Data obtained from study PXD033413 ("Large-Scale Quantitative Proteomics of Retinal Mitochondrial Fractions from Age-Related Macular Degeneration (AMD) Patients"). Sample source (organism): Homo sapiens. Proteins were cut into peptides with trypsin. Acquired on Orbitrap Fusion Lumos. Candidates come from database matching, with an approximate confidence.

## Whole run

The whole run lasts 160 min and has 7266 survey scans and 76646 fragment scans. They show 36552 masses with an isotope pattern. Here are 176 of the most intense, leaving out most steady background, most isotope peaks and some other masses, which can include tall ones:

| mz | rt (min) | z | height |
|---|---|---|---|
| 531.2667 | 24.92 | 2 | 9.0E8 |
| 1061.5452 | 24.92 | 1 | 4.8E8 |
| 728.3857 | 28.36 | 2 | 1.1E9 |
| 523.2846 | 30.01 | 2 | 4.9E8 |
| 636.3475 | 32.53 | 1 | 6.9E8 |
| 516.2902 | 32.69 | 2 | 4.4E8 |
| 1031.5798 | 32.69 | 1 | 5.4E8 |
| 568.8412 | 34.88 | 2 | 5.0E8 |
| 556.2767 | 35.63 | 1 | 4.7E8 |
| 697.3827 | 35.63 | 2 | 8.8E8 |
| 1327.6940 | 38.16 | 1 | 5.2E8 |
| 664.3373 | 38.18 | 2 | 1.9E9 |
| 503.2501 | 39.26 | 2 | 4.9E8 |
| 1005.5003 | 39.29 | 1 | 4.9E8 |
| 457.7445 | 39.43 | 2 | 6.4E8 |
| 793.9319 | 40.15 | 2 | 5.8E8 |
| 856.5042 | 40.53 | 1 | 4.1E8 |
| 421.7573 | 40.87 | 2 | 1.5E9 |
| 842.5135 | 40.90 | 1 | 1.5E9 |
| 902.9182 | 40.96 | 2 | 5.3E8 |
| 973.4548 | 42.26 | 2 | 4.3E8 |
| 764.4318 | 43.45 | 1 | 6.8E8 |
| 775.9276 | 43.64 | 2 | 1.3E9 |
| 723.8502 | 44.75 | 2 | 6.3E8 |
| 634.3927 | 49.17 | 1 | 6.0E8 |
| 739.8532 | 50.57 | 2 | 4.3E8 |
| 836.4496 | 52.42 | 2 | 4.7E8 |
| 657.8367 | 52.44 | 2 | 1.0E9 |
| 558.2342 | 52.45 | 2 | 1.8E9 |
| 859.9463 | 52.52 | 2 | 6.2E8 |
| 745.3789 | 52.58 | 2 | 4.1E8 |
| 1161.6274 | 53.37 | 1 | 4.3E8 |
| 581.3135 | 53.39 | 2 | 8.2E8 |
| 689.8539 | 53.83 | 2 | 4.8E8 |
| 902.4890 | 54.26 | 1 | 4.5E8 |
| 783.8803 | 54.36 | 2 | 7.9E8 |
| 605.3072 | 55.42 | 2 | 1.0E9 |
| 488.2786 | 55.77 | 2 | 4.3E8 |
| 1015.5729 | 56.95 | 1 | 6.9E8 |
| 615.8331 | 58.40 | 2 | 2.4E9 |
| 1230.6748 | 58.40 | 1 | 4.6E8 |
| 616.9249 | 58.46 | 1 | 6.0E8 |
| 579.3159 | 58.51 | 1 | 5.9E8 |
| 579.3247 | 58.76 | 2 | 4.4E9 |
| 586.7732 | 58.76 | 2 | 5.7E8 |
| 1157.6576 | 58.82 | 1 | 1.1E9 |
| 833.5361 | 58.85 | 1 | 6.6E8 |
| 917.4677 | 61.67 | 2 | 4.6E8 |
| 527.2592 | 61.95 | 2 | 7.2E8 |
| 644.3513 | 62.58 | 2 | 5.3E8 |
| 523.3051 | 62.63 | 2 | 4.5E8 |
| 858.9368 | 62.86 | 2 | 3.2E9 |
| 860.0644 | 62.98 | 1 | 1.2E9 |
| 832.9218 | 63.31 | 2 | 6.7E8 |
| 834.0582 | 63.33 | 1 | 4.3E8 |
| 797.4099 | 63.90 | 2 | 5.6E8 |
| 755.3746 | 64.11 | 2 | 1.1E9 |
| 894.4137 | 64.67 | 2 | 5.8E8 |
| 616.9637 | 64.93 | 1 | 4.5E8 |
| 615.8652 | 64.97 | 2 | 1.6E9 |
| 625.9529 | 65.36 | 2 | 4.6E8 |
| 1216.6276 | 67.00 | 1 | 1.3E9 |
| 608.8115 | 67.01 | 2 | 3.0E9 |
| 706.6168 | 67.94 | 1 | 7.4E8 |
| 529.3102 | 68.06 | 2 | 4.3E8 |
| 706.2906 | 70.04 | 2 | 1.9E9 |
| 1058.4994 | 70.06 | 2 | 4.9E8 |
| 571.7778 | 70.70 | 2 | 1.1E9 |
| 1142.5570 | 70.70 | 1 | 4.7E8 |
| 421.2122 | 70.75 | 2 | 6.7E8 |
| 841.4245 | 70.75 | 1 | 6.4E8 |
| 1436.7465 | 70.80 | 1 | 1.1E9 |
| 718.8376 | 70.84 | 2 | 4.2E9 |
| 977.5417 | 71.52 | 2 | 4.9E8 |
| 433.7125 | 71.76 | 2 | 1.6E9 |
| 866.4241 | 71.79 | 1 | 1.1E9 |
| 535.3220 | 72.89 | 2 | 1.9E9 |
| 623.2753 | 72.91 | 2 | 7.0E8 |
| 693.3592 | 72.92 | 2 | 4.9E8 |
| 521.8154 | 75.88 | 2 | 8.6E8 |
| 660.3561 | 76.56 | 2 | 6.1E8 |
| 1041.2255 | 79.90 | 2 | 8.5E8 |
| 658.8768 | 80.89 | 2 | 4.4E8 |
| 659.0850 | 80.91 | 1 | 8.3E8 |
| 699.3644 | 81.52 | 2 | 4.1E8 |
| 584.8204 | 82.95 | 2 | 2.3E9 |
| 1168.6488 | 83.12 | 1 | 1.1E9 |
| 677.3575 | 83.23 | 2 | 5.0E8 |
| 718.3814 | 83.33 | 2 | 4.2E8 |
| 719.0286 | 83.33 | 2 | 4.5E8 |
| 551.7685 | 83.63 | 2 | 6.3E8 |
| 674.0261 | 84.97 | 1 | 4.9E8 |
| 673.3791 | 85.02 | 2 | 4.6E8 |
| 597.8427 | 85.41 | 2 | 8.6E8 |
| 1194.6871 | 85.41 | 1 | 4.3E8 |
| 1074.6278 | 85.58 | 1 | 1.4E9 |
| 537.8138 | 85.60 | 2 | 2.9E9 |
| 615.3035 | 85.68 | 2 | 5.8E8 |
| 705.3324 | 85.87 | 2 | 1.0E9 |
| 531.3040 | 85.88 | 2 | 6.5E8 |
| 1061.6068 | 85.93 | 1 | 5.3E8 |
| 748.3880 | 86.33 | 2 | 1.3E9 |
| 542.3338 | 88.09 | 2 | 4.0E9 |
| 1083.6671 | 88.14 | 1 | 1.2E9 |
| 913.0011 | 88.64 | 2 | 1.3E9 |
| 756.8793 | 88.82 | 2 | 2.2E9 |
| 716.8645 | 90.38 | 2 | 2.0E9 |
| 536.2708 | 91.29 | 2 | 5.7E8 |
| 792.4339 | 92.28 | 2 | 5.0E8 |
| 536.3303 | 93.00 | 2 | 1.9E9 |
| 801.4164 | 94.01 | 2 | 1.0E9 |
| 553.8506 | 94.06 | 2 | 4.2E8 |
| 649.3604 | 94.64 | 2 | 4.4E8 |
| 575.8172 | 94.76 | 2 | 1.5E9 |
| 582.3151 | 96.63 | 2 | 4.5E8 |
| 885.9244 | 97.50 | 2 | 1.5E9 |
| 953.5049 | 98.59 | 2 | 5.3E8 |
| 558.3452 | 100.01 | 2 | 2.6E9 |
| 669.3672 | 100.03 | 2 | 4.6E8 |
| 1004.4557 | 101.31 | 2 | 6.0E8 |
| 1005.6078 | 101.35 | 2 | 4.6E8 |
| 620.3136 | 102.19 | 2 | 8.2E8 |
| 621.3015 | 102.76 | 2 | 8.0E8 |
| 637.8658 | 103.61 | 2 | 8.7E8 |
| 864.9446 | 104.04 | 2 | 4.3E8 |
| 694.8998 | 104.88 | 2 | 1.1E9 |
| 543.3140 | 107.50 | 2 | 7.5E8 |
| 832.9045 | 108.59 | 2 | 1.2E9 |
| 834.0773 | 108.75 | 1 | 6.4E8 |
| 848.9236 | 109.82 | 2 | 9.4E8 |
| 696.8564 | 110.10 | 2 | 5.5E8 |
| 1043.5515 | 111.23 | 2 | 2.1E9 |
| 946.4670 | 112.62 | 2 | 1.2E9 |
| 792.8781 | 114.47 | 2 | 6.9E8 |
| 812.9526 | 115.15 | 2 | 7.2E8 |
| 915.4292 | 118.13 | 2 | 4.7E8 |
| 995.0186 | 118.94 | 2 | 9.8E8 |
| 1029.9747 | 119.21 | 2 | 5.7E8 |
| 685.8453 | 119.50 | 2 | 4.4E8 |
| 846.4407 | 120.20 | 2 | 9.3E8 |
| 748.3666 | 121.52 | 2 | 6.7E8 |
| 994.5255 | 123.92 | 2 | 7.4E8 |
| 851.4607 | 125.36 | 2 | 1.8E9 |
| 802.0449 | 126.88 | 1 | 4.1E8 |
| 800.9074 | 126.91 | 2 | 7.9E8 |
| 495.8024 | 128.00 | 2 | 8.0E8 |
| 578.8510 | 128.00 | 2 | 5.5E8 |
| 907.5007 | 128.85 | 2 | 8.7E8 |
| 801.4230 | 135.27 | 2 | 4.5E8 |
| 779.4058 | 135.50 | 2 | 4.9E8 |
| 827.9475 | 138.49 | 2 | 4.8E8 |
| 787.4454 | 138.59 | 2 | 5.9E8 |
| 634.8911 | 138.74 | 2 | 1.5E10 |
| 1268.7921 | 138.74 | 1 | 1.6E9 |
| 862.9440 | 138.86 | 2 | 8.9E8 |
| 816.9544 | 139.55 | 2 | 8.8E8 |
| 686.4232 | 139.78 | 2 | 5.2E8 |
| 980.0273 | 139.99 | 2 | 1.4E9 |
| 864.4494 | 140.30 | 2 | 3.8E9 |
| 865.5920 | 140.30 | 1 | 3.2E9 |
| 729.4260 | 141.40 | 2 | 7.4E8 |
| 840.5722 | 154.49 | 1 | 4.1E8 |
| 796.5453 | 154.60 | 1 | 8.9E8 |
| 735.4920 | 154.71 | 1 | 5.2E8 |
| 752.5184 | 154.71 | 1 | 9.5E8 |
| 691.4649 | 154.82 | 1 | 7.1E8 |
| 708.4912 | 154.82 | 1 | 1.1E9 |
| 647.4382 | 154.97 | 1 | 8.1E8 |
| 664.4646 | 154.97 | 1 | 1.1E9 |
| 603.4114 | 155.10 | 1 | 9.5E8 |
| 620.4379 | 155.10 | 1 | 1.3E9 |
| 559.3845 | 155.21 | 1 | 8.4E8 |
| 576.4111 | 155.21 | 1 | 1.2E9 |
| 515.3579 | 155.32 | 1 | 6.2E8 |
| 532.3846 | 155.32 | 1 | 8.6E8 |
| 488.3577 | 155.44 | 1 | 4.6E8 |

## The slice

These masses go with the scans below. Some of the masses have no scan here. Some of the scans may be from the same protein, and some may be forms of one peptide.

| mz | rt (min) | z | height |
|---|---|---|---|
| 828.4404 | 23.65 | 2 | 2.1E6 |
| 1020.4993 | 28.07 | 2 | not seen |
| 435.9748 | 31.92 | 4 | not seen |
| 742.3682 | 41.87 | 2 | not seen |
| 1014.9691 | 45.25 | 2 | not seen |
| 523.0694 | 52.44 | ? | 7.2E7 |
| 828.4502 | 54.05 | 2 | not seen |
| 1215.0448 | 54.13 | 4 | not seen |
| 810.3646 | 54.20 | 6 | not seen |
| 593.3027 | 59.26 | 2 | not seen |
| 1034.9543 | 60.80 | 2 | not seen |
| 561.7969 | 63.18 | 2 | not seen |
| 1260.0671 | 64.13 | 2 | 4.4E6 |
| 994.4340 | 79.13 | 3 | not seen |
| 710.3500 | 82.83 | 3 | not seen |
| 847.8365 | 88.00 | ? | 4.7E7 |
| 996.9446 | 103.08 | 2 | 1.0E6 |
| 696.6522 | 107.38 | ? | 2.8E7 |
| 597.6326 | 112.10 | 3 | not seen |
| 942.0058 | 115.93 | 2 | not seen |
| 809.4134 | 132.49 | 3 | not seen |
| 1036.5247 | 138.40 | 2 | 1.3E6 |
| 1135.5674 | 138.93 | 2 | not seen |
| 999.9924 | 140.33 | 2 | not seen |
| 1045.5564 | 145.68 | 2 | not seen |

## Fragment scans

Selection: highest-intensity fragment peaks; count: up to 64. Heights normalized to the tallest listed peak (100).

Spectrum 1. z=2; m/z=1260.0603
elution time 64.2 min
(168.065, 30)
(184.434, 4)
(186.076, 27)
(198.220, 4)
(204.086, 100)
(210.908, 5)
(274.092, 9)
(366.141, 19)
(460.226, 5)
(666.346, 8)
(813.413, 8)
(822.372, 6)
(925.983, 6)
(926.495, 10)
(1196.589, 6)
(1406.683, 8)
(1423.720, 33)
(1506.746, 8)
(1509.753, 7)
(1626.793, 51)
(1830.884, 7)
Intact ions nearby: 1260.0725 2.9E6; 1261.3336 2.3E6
Ion assignments: 666.346 is y6, 813.413 is y7, 926.495 is y8, 168.065 is HexNAc-2H2O oxonium, 186.076 is HexNAc-H2O oxonium, 204.086 is HexNAc oxonium, 366.141 is HexHexNAc oxonium, 1423.720 is Y0, 1626.793 is Y1
Match: AGPN[Glycan:HexNAc3Hex3]GTLFVADAYK
ID confidence: 0.90
Close rivals: none in contention
Source protein: Adipocyte plasma membrane-associated protein (APMAP, Q9HDC9)

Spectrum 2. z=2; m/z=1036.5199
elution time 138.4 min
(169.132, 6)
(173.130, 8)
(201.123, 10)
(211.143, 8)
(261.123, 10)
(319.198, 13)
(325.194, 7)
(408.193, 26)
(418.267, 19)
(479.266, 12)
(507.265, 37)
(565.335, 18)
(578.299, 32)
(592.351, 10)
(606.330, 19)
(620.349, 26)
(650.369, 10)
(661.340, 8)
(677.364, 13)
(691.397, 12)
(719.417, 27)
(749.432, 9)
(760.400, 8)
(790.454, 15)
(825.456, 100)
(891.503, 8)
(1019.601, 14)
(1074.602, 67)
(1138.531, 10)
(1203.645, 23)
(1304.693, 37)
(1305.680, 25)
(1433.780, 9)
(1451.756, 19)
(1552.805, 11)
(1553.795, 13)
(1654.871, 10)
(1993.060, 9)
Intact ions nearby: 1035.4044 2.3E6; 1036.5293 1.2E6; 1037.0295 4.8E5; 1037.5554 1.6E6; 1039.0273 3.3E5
Ion assignments: 650.369 is y5, 749.432 is y6, 1074.602 is y9, 1203.645 is y10, 1304.693 is y11, 1451.756 is y12, 1552.805 is y13, 201.123 is b2, 173.130 is a2
Match: SISMTTFTEPEVVFLQSR
ID confidence: 0.90
Close rivals: none in contention
Source protein: Arf-GAP domain and FG repeat-containing protein 2 (AGFG2, O95081)

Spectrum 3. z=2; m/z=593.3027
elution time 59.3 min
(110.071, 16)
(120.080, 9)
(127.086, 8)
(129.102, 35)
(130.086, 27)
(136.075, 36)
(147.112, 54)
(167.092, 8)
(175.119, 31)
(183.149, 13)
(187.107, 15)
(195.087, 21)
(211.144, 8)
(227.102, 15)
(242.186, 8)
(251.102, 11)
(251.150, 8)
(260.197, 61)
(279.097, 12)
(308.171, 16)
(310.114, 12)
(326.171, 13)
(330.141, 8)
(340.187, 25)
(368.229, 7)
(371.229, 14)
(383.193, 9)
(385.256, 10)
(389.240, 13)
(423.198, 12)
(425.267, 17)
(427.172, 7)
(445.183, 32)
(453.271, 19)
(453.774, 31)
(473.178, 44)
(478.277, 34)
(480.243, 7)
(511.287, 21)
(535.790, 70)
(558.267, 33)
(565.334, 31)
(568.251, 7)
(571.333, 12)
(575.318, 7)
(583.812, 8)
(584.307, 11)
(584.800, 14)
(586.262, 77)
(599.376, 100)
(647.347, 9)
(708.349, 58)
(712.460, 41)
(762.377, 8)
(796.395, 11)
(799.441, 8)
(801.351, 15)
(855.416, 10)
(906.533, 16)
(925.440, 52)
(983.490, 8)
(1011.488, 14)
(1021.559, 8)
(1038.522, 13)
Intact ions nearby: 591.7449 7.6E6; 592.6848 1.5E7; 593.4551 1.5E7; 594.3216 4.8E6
Ion assignments: 175.119 is y1, 385.256 is y3, 571.333 is y4, 799.441 is y6, 478.277 is y7^2, 535.790 is y8^2, 801.351 is b6, 1011.488 is b8, 368.229 is y3-17, 983.490 is a8
Match: DDREVWPLR
ID confidence: 0.99
Close rivals: none in contention
Source protein: 5,6-dihydroxyindole-2-carboxylic acid oxidase (TYRP1, P17643)
Probable second peptide in the scan: YDGHLPIEIK, 2+, precursor 592.82. Ions: 147.112 is y1, 260.197 is y2, 279.097 is b2, 389.240 is y3, 473.178 is b4, 586.262 is b5, 599.376 is y5, 712.460 is y6, 796.395 is b7, 906.533 is y8, 925.440 is b8, 1021.559 is y9, 1038.522 is b9

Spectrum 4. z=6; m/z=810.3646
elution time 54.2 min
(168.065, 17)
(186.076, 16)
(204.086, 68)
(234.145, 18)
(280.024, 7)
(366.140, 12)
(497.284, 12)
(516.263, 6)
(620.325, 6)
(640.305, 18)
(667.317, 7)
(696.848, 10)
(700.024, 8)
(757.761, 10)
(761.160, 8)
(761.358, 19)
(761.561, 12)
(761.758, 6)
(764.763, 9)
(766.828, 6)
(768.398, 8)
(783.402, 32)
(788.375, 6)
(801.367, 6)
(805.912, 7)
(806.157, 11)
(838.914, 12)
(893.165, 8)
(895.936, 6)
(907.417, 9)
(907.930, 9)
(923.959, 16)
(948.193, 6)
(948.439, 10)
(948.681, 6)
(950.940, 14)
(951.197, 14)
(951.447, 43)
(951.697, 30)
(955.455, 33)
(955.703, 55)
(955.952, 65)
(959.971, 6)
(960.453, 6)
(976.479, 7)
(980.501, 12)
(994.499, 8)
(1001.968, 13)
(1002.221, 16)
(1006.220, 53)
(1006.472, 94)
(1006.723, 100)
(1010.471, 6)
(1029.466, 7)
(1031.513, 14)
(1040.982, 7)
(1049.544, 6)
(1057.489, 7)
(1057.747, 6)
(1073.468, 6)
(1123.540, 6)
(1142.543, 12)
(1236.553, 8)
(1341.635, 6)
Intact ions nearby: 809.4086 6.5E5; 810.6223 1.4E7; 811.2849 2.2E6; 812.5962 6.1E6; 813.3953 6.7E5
Ion assignments: none
Match: unknown

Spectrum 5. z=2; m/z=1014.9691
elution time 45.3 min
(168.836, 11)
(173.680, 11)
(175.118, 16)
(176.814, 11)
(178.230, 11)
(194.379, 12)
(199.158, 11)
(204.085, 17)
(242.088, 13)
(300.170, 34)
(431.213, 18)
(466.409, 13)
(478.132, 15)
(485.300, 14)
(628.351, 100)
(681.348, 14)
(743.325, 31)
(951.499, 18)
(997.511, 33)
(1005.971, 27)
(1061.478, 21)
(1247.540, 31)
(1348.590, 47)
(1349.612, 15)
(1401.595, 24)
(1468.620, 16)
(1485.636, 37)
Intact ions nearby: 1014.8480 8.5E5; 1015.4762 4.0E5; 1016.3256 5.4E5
Ion assignments: 175.118 is y1, 628.351 is y5, 1061.478 is y9, 1247.540 is y11, 1348.590 is y12, 1485.636 is y13, 743.325 is y13^2, 300.170 is b2, 431.213 is b3, 681.348 is b5, 1401.595 is b12, 1468.620 is y13-17, 1005.971 is precursor-18^2
Match: WLMLHTADSAC[Carbamidomethyl]DPNNKR
ID confidence: 0.99
Close rivals: none in contention
Source protein: WASH complex subunit 5 (WASHC5, Q12768)

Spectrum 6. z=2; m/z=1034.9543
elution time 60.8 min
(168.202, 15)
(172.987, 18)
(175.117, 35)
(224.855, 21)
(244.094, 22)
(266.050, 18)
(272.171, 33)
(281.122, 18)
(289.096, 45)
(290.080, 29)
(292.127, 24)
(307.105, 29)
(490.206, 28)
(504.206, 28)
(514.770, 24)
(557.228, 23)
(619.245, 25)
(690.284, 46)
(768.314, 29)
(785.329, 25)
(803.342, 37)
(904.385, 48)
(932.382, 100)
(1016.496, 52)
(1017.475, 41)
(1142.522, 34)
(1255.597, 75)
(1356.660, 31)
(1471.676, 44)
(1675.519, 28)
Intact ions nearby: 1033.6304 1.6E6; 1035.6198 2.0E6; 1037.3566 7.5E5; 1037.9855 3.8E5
Ion assignments: 307.105 is y2, 490.206 is b4, 619.245 is b5, 690.284 is b6, 932.382 is b8, 1142.522 is b10, 1255.597 is b11, 1356.660 is b12, 1471.676 is b13, 289.096 is y2-18, 290.080 is y2-17, 904.385 is a8, 292.127 is int. QY
Match: RSMDEANQPLLTDQYQC[Carbamidomethyl]
ID confidence: 0.99
Close rivals: none in contention
Source protein: 5,6-dihydroxyindole-2-carboxylic acid oxidase (TYRP1, P17643)

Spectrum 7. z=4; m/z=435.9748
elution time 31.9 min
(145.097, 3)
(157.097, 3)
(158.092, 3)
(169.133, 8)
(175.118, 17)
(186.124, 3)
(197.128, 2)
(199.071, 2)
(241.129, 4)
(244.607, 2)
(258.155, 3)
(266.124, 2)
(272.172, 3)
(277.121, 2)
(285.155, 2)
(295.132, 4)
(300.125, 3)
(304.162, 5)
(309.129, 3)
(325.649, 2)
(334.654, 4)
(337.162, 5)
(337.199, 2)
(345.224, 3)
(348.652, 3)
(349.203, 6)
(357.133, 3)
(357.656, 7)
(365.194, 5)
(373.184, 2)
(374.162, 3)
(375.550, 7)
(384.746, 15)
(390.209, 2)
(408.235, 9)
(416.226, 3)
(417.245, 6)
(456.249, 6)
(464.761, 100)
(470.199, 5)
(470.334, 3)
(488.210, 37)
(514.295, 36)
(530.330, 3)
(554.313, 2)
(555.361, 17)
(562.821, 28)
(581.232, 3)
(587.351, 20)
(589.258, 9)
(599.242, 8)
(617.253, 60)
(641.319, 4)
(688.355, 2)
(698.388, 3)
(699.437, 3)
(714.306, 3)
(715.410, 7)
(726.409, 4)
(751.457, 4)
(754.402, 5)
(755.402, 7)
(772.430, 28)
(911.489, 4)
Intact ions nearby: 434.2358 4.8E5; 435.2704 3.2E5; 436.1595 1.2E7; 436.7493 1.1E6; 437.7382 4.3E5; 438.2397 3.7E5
Ion assignments: 175.118 is y1, 345.224 is y3, 555.361 is y5, 384.746 is y7^2, 464.761 is y8^2, 514.295 is y9^2, 562.821 is y10^2, 375.550 is y10^3, 258.155 is b2, 373.184 is b3, 488.210 is b4, 244.607 is b4^2, 617.253 is b5, 309.129 is b5^2, 714.306 is b6, 357.656 is b6^2, 158.092 is y1-17, 751.457 is y7-17, 911.489 is y8-17, 456.249 is y8-17^2, 554.313 is y10-17^2, 241.129 is b2-17, 470.199 is b4-18, 599.242 is b5-18, 300.125 is b5-18^2, 348.652 is b6-18^2, 589.258 is a5, 169.133 is int. PV-28, 197.128 is int. PV, 374.162 is int. C[Carbamidomethyl]GR
Match: TRDDEPVC[Carbamidomethyl]GRPLGIR
ID confidence: 0.99
Close rivals: none in contention
Source protein: Adipocyte plasma membrane-associated protein (APMAP, Q9HDC9)

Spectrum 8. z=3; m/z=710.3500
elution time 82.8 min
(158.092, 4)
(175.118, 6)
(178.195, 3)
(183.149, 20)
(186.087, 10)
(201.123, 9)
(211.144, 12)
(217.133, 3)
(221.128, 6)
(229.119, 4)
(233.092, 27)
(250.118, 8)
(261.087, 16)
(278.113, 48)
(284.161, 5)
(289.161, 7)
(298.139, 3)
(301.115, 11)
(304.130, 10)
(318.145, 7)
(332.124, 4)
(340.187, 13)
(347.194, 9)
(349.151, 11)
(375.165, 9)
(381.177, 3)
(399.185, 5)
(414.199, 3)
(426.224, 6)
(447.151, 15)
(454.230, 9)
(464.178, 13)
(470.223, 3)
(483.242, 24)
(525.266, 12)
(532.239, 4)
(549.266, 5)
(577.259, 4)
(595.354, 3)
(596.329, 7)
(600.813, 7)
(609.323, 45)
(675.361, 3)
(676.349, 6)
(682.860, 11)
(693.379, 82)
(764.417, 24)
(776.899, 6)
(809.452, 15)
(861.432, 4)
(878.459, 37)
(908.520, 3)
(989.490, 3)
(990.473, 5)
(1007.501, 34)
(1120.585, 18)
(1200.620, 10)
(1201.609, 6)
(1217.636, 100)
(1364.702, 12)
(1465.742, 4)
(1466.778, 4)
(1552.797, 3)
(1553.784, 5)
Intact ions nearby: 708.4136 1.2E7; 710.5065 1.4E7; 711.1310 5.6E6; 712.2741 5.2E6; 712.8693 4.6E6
Ion assignments: 175.118 is y1, 289.161 is y2, 426.224 is y3, 483.242 is y4, 596.329 is y5, 693.379 is y6, 347.194 is y6^2, 764.417 is y7, 878.459 is y8, 1007.501 is y9, 1120.585 is y10, 1217.636 is y11, 609.323 is y11^2, 1364.702 is y12, 682.860 is y12^2, 1465.742 is y13, 1552.797 is y14, 776.899 is y14^2, 278.113 is b2, 349.151 is b3, 464.178 is b4, 577.259 is b5, 158.092 is y1-17, 676.349 is y6-17, 861.432 is y8-17, 989.490 is y9-18, 990.473 is y9-17, 1200.620 is y11-17, 600.813 is y11-17^2, 261.087 is b2-17, 332.124 is b3-17, 447.151 is b4-17, 250.118 is a2, 549.266 is a5, 183.149 is int. PL-28, 186.087 is int. NA, 201.123 is int. IS, 211.144 is int. PL, 229.119 is int. DI, 301.115 is int. NAD, 340.187 is int. PLE, 414.199 is int. NADI, 454.230 is int. PLEN, 525.266 is int. PLENA
Match: YNADISTFPLENAPIGHNR
ID confidence: 0.99
Close rivals: none in contention
Source protein: 5,6-dihydroxyindole-2-carboxylic acid oxidase (TYRP1, P17643)

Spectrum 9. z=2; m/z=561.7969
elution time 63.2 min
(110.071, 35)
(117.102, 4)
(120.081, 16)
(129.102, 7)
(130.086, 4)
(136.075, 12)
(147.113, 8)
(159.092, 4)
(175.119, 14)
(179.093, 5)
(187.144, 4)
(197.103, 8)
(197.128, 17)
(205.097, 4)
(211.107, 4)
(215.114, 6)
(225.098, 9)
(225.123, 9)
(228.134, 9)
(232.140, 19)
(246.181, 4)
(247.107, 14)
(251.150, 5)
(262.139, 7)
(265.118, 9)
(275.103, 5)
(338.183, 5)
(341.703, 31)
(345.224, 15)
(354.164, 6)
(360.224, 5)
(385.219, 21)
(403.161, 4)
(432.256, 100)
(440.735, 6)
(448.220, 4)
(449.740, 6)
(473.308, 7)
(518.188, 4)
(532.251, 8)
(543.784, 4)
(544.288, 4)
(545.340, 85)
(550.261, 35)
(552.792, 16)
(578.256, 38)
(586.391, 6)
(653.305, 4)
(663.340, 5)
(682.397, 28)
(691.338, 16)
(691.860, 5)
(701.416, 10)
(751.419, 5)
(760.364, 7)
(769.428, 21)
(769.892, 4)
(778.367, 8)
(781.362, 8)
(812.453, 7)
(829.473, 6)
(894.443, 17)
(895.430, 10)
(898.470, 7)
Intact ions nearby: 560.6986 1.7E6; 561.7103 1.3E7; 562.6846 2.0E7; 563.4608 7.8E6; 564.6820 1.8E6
Ion assignments: 175.119 is y1, 232.140 is y2, 345.224 is y3, 432.256 is y4, 545.340 is y5, 682.397 is y6, 341.703 is y6^2, 769.428 is y7, 385.219 is y7^2, 898.470 is y8, 449.740 is y8^2, 225.123 is b2, 354.164 is b3, 578.256 is b5, 691.338 is b6, 778.367 is b7, 215.114 is y2-17, 751.419 is y7-18, 440.735 is y8-18^2, 760.364 is b7-18, 197.128 is a2, 550.261 is a5, 552.792 is precursor-18^2, 197.103 is int. SH-28, 225.098 is int. SH, 251.150 is int. HL, 338.183 is int. SHL, 110.071 is Imm-H
Match: [Gln->pyro-Glu]-QLESHLSLGR
ID confidence: 0.99
Close rivals: none in contention
Source protein: Peroxisomal membrane protein 11B (PEX11B, O96011)

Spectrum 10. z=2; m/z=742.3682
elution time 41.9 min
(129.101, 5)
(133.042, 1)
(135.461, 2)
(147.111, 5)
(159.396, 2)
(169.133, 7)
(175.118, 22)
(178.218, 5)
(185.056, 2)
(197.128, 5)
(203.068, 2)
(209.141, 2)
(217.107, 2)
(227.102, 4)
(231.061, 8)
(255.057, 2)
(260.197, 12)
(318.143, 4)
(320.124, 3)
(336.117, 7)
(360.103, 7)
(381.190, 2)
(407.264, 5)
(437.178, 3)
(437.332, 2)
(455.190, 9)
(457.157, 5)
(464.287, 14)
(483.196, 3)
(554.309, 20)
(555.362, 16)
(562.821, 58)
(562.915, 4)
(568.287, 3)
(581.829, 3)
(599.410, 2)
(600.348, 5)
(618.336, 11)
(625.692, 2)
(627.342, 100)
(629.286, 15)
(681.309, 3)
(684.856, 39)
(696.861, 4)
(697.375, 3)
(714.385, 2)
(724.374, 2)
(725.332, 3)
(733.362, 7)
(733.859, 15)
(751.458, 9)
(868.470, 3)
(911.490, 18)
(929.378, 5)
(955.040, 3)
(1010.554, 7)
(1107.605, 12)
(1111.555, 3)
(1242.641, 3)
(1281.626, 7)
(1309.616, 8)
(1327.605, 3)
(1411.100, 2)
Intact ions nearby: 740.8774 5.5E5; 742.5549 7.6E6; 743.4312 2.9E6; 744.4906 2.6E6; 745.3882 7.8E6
Against scan 7, the neutral mass is about 257.15 Da lighter. Recurring here: scan 7's y1, y5 and y10^2. Shifted by that mass: that scan's b4 to 231.061 (b2 here), b5 to 360.103 (b3 here), b6 to 457.157 (b4 here).
Ion assignments: 175.118 is y1, 555.362 is y5, 562.821 is y10^2, 627.342 is y11^2, 684.856 is y12^2, 231.061 is b2, 360.103 is b3, 457.157 is b4, 929.378 is b8, 1309.616 is b12, 751.458 is y7-17, 911.490 is y8-17, 1010.554 is y9-17, 1107.605 is y10-17, 554.309 is y10-17^2, 618.336 is y11-18^2, 203.068 is a2, 1281.626 is a12, 733.362 is precursor-18^2, 733.859 is precursor-17^2, 169.133 is int. PV-28, 197.128 is int. PV, 227.102 is int. EP, 133.042 is Imm-C(cam)
Match: DDEPVC[Carbamidomethyl]GRPLGIR
ID confidence: 0.99
Close rivals: none in contention
Source protein: Adipocyte plasma membrane-associated protein (APMAP, Q9HDC9)

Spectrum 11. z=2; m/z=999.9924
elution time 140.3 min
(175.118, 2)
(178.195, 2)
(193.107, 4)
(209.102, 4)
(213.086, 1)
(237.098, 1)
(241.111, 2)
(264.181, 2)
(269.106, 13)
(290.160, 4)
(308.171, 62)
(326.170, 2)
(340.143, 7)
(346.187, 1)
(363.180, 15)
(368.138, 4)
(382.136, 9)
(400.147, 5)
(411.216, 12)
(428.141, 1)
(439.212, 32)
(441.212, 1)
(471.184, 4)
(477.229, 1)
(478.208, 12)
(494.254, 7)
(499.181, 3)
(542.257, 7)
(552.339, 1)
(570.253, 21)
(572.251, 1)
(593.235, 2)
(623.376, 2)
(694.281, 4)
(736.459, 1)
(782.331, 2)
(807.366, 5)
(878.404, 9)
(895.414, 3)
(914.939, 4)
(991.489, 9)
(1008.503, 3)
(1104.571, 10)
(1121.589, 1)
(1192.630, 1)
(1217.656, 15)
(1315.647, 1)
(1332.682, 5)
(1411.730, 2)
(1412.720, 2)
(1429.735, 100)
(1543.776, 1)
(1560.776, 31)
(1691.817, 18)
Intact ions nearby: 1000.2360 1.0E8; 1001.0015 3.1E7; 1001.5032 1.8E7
Ion assignments: 175.118 is y1, 363.180 is y3, 478.208 is y4, 593.235 is y5, 694.281 is y6, 807.366 is y7, 878.404 is y8, 991.489 is y9, 1104.571 is y10, 1217.656 is y11, 1332.682 is y12, 1429.735 is y13, 1560.776 is y14, 1691.817 is y15, 914.939 is y16^2, 308.171 is b3, 439.212 is b4, 570.253 is b5, 782.331 is b7, 895.414 is b8, 1008.503 is b9, 1121.589 is b10, 1192.630 is b11, 1315.647 is y12-17, 1411.730 is y13-18, 1412.720 is y13-17, 290.160 is b3-18, 411.216 is a4, 542.257 is a5, 209.102 is int. AH, 213.086 is int. PD, 241.111 is int. HM-28, 269.106 is int. HM, 326.170 is int. PDI, 340.143 is int. AHM, 400.147 is int. HMM, 471.184 is int. AHMM, 552.339 is int. PDILL, 623.376 is int. PDILLA
Match: VAHMMPDILLALTDDMGR
ID confidence: 0.99
Close rivals: none in contention
Source protein: Lecithin retinol acyltransferase (LRAT, O95237)

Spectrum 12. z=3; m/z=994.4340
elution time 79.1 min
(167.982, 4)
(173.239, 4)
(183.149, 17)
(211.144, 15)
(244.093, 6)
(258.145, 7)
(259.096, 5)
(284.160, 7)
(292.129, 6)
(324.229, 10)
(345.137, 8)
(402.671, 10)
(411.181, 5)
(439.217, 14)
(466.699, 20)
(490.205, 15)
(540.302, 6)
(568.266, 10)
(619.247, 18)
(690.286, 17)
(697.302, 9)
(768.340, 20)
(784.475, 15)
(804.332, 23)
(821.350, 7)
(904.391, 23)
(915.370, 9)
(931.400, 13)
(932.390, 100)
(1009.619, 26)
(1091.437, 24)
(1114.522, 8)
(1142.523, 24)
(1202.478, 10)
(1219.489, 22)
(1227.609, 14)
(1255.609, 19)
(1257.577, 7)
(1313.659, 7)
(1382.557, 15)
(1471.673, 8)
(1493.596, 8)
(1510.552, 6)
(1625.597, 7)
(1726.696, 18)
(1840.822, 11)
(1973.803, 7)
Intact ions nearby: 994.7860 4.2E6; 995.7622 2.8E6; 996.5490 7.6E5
Relative to scan 6, the neutral mass is about 912.39 Da heavier. The peaks in common include that scan's b4, b5, b6, b8, b10, b11 and b13. Shifted by that mass: that scan's y2 to 1219.489 (y9 here).
Ion assignments: 439.217 is y3, 568.266 is y4, 697.302 is y5, 768.340 is y6, 931.400 is y7, 1091.437 is y8, 1219.489 is y9, 1382.557 is y10, 1726.696 is y13, 490.205 is b4, 619.247 is b5, 690.286 is b6, 804.332 is b7, 402.671 is b7^2, 932.390 is b8, 466.699 is b8^2, 1142.523 is b10, 1255.609 is b11, 1471.673 is b13, 258.145 is y2-18, 1202.478 is y9-17, 1493.596 is y11-17, 915.370 is b8-17, 904.391 is a8, 1227.609 is a11, 183.149 is int. PL-28, 211.144 is int. PL, 244.093 is int. DQ, 292.129 is int. QY, 324.229 is int. PLL, 345.137 is int. TDQ, 540.302 is int. PLLTD
Match: RSMDEANQPLLTDQYQC[Carbamidomethyl]YAEEYEK
ID confidence: 0.99
Close rivals: none in contention
Source protein: 5,6-dihydroxyindole-2-carboxylic acid oxidase (TYRP1, P17643)

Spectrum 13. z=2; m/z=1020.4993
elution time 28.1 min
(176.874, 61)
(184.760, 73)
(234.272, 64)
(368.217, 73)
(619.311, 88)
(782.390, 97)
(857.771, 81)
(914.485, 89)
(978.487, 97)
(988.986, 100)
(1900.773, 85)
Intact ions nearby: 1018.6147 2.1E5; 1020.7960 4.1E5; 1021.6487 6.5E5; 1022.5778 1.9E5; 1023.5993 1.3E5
Ion assignments: 619.311 is y5, 782.390 is y6, 978.487 is y8
Match: VSGTTSNGETKPVYPVM[Oxidation]EK
ID confidence: 0.60
Close rivals: other - 0.40
Source protein: Sodium- and chloride-dependent GABA transporter 2 (SLC6A13, Q9NSD5), if the peptide is right

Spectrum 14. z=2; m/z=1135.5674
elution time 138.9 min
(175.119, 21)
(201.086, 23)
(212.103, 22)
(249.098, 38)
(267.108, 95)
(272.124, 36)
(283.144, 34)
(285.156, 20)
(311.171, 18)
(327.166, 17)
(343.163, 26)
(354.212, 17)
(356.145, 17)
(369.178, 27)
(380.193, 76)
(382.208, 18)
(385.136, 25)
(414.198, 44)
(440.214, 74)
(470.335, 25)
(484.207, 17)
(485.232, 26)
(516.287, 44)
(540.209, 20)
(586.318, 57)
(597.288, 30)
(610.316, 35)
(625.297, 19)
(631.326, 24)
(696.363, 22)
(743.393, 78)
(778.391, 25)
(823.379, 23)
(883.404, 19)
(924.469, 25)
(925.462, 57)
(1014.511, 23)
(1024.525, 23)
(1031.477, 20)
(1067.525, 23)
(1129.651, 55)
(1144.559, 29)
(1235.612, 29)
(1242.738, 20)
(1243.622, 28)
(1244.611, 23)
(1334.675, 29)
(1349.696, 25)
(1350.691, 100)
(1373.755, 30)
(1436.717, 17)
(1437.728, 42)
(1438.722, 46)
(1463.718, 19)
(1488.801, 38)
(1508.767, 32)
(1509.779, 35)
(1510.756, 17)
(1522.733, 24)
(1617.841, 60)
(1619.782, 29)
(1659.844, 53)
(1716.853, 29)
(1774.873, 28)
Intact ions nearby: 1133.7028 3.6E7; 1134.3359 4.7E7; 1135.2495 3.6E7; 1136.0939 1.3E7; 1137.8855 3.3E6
Ion assignments: 470.335 is y4, 1129.651 is y9, 1242.738 is y10, 1488.801 is y12, 1617.841 is y13, 540.209 is b4, 283.144 is a2
Match: FYDNIEDMIGYRPWPLIK
ID confidence: 0.90
Close rivals: none in contention
Source protein: Sodium- and chloride-dependent GABA transporter 2 (SLC6A13, Q9NSD5)

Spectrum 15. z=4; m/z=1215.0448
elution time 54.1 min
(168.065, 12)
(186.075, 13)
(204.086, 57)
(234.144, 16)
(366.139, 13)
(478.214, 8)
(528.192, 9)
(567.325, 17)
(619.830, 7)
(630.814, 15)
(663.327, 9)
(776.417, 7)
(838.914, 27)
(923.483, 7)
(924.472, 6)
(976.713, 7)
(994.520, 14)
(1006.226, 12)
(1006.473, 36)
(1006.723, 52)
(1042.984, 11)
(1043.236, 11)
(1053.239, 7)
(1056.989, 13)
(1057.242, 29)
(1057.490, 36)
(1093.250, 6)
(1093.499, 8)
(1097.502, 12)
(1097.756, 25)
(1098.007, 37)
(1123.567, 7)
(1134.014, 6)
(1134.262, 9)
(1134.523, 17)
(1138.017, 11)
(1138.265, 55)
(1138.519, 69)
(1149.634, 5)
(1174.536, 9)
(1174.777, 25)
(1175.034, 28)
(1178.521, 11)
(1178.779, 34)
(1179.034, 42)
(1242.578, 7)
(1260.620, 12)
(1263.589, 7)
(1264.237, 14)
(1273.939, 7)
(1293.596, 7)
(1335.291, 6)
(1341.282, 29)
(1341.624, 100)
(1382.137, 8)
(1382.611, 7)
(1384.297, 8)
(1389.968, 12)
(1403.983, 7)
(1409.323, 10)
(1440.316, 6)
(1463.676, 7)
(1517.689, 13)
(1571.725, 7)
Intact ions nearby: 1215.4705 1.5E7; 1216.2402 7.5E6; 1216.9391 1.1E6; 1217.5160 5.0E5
Ion assignments: 234.144 is y2, 478.214 is y4, 663.327 is y6, 776.417 is y7, 923.483 is y8, 994.520 is y9, 1123.567 is y10, 1260.620 is y11, 630.814 is y11^2, 567.325 is b5, 619.830 is b11^2, 838.914 is b15^2, 168.065 is HexNAc-2H2O oxonium, 186.075 is HexNAc-H2O oxonium, 204.086 is HexNAc oxonium, 366.139 is HexHexNAc oxonium, 528.192 is Hex2HexNAc oxonium, 1006.226 is Y1^4, 1056.989 is Y2^4, 1093.499 is Y2+Fuc^4, 1097.502 is Y3^4, 1138.017 is Y4^4, 1178.521 is Y5^4, 1341.282 is Y1^3, 1389.968 is Y1+Fuc^3, 1006.473 is Y1^4+i, 1006.723 is Y1^4+2i, 1057.242 is Y2^4+i, 1057.490 is Y2^4+2i, 1097.756 is Y3^4+i, 1098.007 is Y3^4+2i, 1138.265 is Y4^4+i, 1138.519 is Y4^4+2i, 1178.779 is Y5^4+i, 1179.034 is Y5^4+2i, 1341.624 is Y1^3+i
Match: VVRPDSELGERPPEDN[Glycan:HexNAc2Hex3Fuc1]QSFQYDHEAFLGKEDSK
ID confidence: 0.90
Close rivals: none in contention
Source protein: Reticulocalbin-1 (RCN1, Q15293)

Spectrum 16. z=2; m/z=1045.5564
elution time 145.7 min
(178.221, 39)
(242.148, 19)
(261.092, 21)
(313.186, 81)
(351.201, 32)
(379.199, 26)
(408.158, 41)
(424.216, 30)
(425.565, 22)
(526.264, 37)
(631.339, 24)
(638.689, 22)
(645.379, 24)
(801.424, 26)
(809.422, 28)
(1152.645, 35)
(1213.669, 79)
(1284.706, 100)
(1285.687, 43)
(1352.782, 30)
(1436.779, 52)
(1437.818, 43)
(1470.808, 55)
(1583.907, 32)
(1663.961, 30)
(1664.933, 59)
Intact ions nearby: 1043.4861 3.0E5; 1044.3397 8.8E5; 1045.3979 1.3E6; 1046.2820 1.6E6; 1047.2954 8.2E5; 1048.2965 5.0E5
Ion assignments: 631.339 is y5, 801.424 is y7, 1213.669 is y11, 1284.706 is y12, 1470.808 is y14, 1583.907 is y15, 261.092 is b2, 408.158 is b3, 1664.933 is y16-18
Match: MEFVLSVAGEIIGLGNVWR
ID confidence: 0.90
Close rivals: none in contention
Source protein: Sodium- and chloride-dependent GABA transporter 2 (SLC6A13, Q9NSD5) (or a close relative)

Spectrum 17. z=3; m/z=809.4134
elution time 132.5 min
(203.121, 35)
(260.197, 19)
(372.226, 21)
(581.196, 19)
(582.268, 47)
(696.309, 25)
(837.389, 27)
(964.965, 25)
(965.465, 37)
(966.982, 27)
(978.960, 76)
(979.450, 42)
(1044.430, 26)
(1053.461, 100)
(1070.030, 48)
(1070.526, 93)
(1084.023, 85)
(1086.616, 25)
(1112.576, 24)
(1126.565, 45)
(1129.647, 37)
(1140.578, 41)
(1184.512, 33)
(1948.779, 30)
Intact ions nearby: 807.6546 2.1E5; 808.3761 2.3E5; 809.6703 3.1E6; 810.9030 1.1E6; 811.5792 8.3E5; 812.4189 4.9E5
Ion assignments: 260.197 is y2, 1129.647 is y9, 582.268 is b4, 696.309 is b5, 1053.461 is b8, 1184.512 is b9, 837.389 is b13^2, 978.960 is b15^2, 1084.023 is b17^2, 1140.578 is b18^2, 1126.565 is y18-18^2
Match: RFYDNIEDMIGYRPWPLIK
ID confidence: 0.99
Close rivals: none in contention
Source protein: Sodium- and chloride-dependent GABA transporter 2 (SLC6A13, Q9NSD5)

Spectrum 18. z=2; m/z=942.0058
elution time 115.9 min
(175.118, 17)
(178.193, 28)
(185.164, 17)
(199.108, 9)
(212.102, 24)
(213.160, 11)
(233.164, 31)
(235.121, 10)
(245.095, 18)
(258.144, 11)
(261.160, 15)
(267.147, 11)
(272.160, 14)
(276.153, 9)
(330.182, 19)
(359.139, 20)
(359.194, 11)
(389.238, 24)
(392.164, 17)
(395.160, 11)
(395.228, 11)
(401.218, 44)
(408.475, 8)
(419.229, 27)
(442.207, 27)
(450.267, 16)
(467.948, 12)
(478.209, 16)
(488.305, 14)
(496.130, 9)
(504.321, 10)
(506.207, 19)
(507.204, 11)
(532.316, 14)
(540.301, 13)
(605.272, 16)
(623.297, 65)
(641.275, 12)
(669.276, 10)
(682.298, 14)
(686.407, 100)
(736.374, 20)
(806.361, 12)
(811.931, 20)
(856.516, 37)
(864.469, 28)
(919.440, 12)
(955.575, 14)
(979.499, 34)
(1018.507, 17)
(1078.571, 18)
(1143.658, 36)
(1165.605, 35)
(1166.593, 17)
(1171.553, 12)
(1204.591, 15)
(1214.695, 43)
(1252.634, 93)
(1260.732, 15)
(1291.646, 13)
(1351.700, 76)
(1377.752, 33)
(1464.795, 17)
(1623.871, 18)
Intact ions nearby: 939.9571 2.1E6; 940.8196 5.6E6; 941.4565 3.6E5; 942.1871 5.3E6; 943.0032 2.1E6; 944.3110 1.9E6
Ion assignments: 175.118 is y1, 623.297 is y5, 736.374 is y6, 864.469 is y7, 979.499 is y8, 1078.571 is y9, 1165.605 is y10, 1252.634 is y11, 1351.700 is y12, 1464.795 is y13, 811.931 is y15^2, 261.160 is b2, 419.229 is b4, 532.316 is b5, 1260.732 is b12, 330.182 is b3-18, 401.218 is b4-18, 233.164 is a2, 504.321 is a5, 185.164 is int. IV-28, 213.160 is int. IV, 272.160 is int. LSA
Match: FLSAIVSSVDKIPYGMR
ID confidence: 0.99
Close rivals: none in contention
Source protein: Ras GTPase-activating-like protein IQGAP1 (IQGAP1, P46940)
Probable second peptide in the scan: GGPM[Oxidation]FYASTVGLPTVLEK, 2+, precursor 941.98. Ions: 212.102 is b3, 276.153 is y2, 359.139 is b4, 389.238 is y3, 488.305 is y4, 506.207 is b5, 686.407 is y6, 856.516 is y8, 1143.658 is y11, 1214.695 is y12

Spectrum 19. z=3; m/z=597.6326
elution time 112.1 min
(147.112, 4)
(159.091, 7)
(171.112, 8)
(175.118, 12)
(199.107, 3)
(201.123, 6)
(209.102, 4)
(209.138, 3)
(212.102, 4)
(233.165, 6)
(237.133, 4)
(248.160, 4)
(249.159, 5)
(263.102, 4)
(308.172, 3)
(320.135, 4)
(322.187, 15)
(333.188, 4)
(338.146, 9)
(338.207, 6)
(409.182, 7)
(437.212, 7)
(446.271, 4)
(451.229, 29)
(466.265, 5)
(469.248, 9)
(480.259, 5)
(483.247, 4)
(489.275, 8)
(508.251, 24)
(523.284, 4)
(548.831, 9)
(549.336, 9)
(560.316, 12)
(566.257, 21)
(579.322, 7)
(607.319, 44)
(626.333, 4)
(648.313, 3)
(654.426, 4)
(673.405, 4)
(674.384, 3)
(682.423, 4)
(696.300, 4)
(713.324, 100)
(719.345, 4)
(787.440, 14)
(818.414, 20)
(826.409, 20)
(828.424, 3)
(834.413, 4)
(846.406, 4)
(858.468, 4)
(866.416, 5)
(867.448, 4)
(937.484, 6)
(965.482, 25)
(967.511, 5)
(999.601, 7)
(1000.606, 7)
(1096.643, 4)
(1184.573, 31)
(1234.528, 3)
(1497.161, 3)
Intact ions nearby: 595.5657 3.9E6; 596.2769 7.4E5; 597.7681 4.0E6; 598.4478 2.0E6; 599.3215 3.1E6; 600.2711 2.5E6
Ion assignments: 175.118 is y1, 322.187 is y2, 451.229 is y3, 566.257 is y4, 713.324 is y5, 826.409 is y6, 1184.573 is y9, 846.406 is y14^2, 171.112 is b2, 508.251 is b5, 607.319 is b6, 818.414 is b8, 965.482 is b9, 483.247 is b9^2, 696.300 is y5-17, 480.259 is a5, 579.322 is a6, 937.484 is a9, 209.102 is int. AH, 209.138 is int. HV-28, 212.102 is int. PN, 237.133 is int. HV, 263.102 is int. FD, 308.172 is int. AHV, 320.135 is int. EAH-18, 338.146 is int. EAH, 409.182 is int. AEAH, 437.212 is int. EAHV
Match: VAEAHVPNFIFDEFR
ID confidence: 0.98
Close rivals: none in contention
Source protein: WASH complex subunit 5 (WASHC5, Q12768)

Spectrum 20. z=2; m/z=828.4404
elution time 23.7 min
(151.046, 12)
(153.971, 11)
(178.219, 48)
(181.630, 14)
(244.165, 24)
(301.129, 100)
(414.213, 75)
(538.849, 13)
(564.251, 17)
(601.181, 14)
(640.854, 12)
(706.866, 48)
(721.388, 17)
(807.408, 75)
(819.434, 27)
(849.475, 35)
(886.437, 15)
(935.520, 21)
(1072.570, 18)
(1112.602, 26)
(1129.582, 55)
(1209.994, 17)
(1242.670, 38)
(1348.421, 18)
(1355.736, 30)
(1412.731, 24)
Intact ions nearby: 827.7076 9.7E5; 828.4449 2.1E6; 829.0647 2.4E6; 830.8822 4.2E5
Ion assignments: 244.165 is y2, 807.408 is y7, 935.520 is y8, 1072.570 is y9, 1129.582 is y10, 1242.670 is y11, 1355.736 is y12, 301.129 is b2, 414.213 is b3, 721.388 is b6, 849.475 is b7, 1412.731 is b12, 706.866 is b12^2, 819.434 is precursor-18^2, 564.251 is int. PSQHN
Match: YHLLGHKPSQHNPK
ID confidence: 0.99
Close rivals: none in contention
Source protein: Ubiquitin carboxyl-terminal hydrolase 30 (USP30, Q70CQ3)

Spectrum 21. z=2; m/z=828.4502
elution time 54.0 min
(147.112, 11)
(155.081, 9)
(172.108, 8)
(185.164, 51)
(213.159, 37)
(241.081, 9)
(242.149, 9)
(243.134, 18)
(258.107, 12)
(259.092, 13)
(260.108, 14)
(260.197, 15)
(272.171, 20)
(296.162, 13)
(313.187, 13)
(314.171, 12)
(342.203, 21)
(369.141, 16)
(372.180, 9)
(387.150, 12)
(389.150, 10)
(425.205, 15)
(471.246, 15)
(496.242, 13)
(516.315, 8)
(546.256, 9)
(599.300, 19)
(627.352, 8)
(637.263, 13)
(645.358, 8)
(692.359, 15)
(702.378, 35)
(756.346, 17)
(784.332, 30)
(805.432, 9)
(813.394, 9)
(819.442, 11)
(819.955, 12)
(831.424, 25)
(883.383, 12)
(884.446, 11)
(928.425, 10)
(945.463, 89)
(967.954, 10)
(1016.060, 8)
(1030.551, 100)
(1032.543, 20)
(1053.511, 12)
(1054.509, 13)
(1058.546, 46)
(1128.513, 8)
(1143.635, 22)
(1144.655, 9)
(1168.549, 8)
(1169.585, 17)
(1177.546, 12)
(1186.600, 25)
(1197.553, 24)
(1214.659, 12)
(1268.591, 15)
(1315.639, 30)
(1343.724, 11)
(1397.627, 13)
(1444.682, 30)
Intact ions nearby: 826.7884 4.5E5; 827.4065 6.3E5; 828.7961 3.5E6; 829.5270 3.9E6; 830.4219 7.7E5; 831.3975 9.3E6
Ion assignments: 147.112 is y1, 692.359 is y7, 805.432 is y8, 1030.551 is y10, 1143.635 is y11, 1214.659 is y12, 1343.724 is y13, 313.187 is b3, 296.162 is b3-17, 425.205 is b4-17, 496.242 is b5-17, 172.108 is a2, 819.442 is precursor-18^2, 314.171 is int. ALE
Match: QALEALPQLSSGADKK
ID confidence: 0.90
Close rivals: none in contention
Source protein: Exocyst complex component 2 (EXOC2, Q96KP1)
Probable second peptide in the scan: VLEEQINEGEQQLK, 2+, precursor 828.92. Ions: 213.159 is b2, 260.197 is y2, 342.203 is b3, 471.246 is b4, 516.315 is y4, 599.300 is b5, 645.358 is y5, 702.378 is y6, 831.424 is y7, 945.463 is y8, 1058.546 is y9, 1186.600 is y10, 1315.639 is y11, 1444.682 is y12

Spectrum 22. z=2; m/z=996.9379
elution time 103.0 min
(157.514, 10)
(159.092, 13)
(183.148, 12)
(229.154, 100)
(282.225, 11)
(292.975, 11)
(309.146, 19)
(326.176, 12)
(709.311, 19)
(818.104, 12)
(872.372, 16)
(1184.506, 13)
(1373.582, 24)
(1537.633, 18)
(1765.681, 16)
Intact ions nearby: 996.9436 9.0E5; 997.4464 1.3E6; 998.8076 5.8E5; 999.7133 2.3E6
Ion assignments: 229.154 is y2, 709.311 is b6, 872.372 is b7, 1373.582 is b12, 326.176 is y3-17, 1184.506 is b10-18, 159.092 is Imm-W
Match: LLDDHDYGSWGNYNNPL
ID confidence: 0.90
Close rivals: none in contention
Source protein: Prostate androgen-regulated mucin-like protein 1 (PARM1, Q6UWI2)

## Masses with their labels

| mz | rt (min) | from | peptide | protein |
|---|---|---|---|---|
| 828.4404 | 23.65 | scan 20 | YHLLGHKPSQHNPK | USP30 |
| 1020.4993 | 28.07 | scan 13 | VSGTTSNGETKPVYPVM[Oxidation]EK (uncertain) | SLC6A13, if the peptide is right |
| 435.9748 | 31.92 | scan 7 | TRDDEPVC[Carbamidomethyl]GRPLGIR | APMAP |
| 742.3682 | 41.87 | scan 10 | DDEPVC[Carbamidomethyl]GRPLGIR | APMAP |
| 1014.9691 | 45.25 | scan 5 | WLMLHTADSAC[Carbamidomethyl]DPNNKR | WASHC5 |
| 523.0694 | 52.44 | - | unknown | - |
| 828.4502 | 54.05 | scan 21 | QALEALPQLSSGADKK | EXOC2 |
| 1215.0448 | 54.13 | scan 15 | VVRPDSELGERPPEDN[Glycan:HexNAc2Hex3Fuc1]QSFQYDHEAFLGKEDSK | RCN1 |
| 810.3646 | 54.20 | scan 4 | unknown | - |
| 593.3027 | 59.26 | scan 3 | DDREVWPLR | TYRP1 |
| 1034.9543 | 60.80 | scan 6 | RSMDEANQPLLTDQYQC[Carbamidomethyl] | TYRP1 |
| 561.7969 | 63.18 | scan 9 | [Gln->pyro-Glu]-QLESHLSLGR | PEX11B |
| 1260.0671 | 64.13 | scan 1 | AGPN[Glycan:HexNAc3Hex3]GTLFVADAYK | APMAP |
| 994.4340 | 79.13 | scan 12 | RSMDEANQPLLTDQYQC[Carbamidomethyl]YAEEYEK | TYRP1 |
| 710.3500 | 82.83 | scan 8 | YNADISTFPLENAPIGHNR | TYRP1 |
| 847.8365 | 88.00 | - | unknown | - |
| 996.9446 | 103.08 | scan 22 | LLDDHDYGSWGNYNNPL | PARM1 |
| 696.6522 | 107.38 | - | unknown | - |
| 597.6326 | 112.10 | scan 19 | VAEAHVPNFIFDEFR | WASHC5 |
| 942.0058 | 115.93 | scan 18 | FLSAIVSSVDKIPYGMR | IQGAP1 |
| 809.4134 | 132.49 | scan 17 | RFYDNIEDMIGYRPWPLIK | SLC6A13 |
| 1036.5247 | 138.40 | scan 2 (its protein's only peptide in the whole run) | SISMTTFTEPEVVFLQSR | AGFG2 (rests on one peptide) |
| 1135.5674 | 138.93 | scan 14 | FYDNIEDMIGYRPWPLIK | SLC6A13 |
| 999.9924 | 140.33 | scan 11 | VAHMMPDILLALTDDMGR | LRAT |
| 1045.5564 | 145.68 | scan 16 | MEFVLSVAGEIIGLGNVWR | SLC6A13 (or a close relative) |

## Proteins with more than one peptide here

- Scans 1, 7 and 10: 3 peptides of Adipocyte plasma membrane-associated protein (APMAP, Q9HDC9). These scans cover residues 142-170 of its 416 residues.
- Scans 3, 6, 8 and 12: 4 peptides of 5,6-dihydroxyindole-2-carboxylic acid oxidase (TYRP1, P17643). These scans cover residues 85-93, 418-436 and 505-528 of its 537 residues.
- Scans 5 and 19: 2 peptides of WASH complex subunit 5 (WASHC5, Q12768). These scans cover residues 375-391 and 1142-1156 of its 1159 residues.
- Scans 14, 16 and 17: 3 peptides of Sodium- and chloride-dependent GABA transporter 2 (SLC6A13, Q9NSD5). These scans cover residues 39-57 and 475-493 of its 602 residues. 1 of the peptides could also come from a close relative. Scan 13 may belong here too.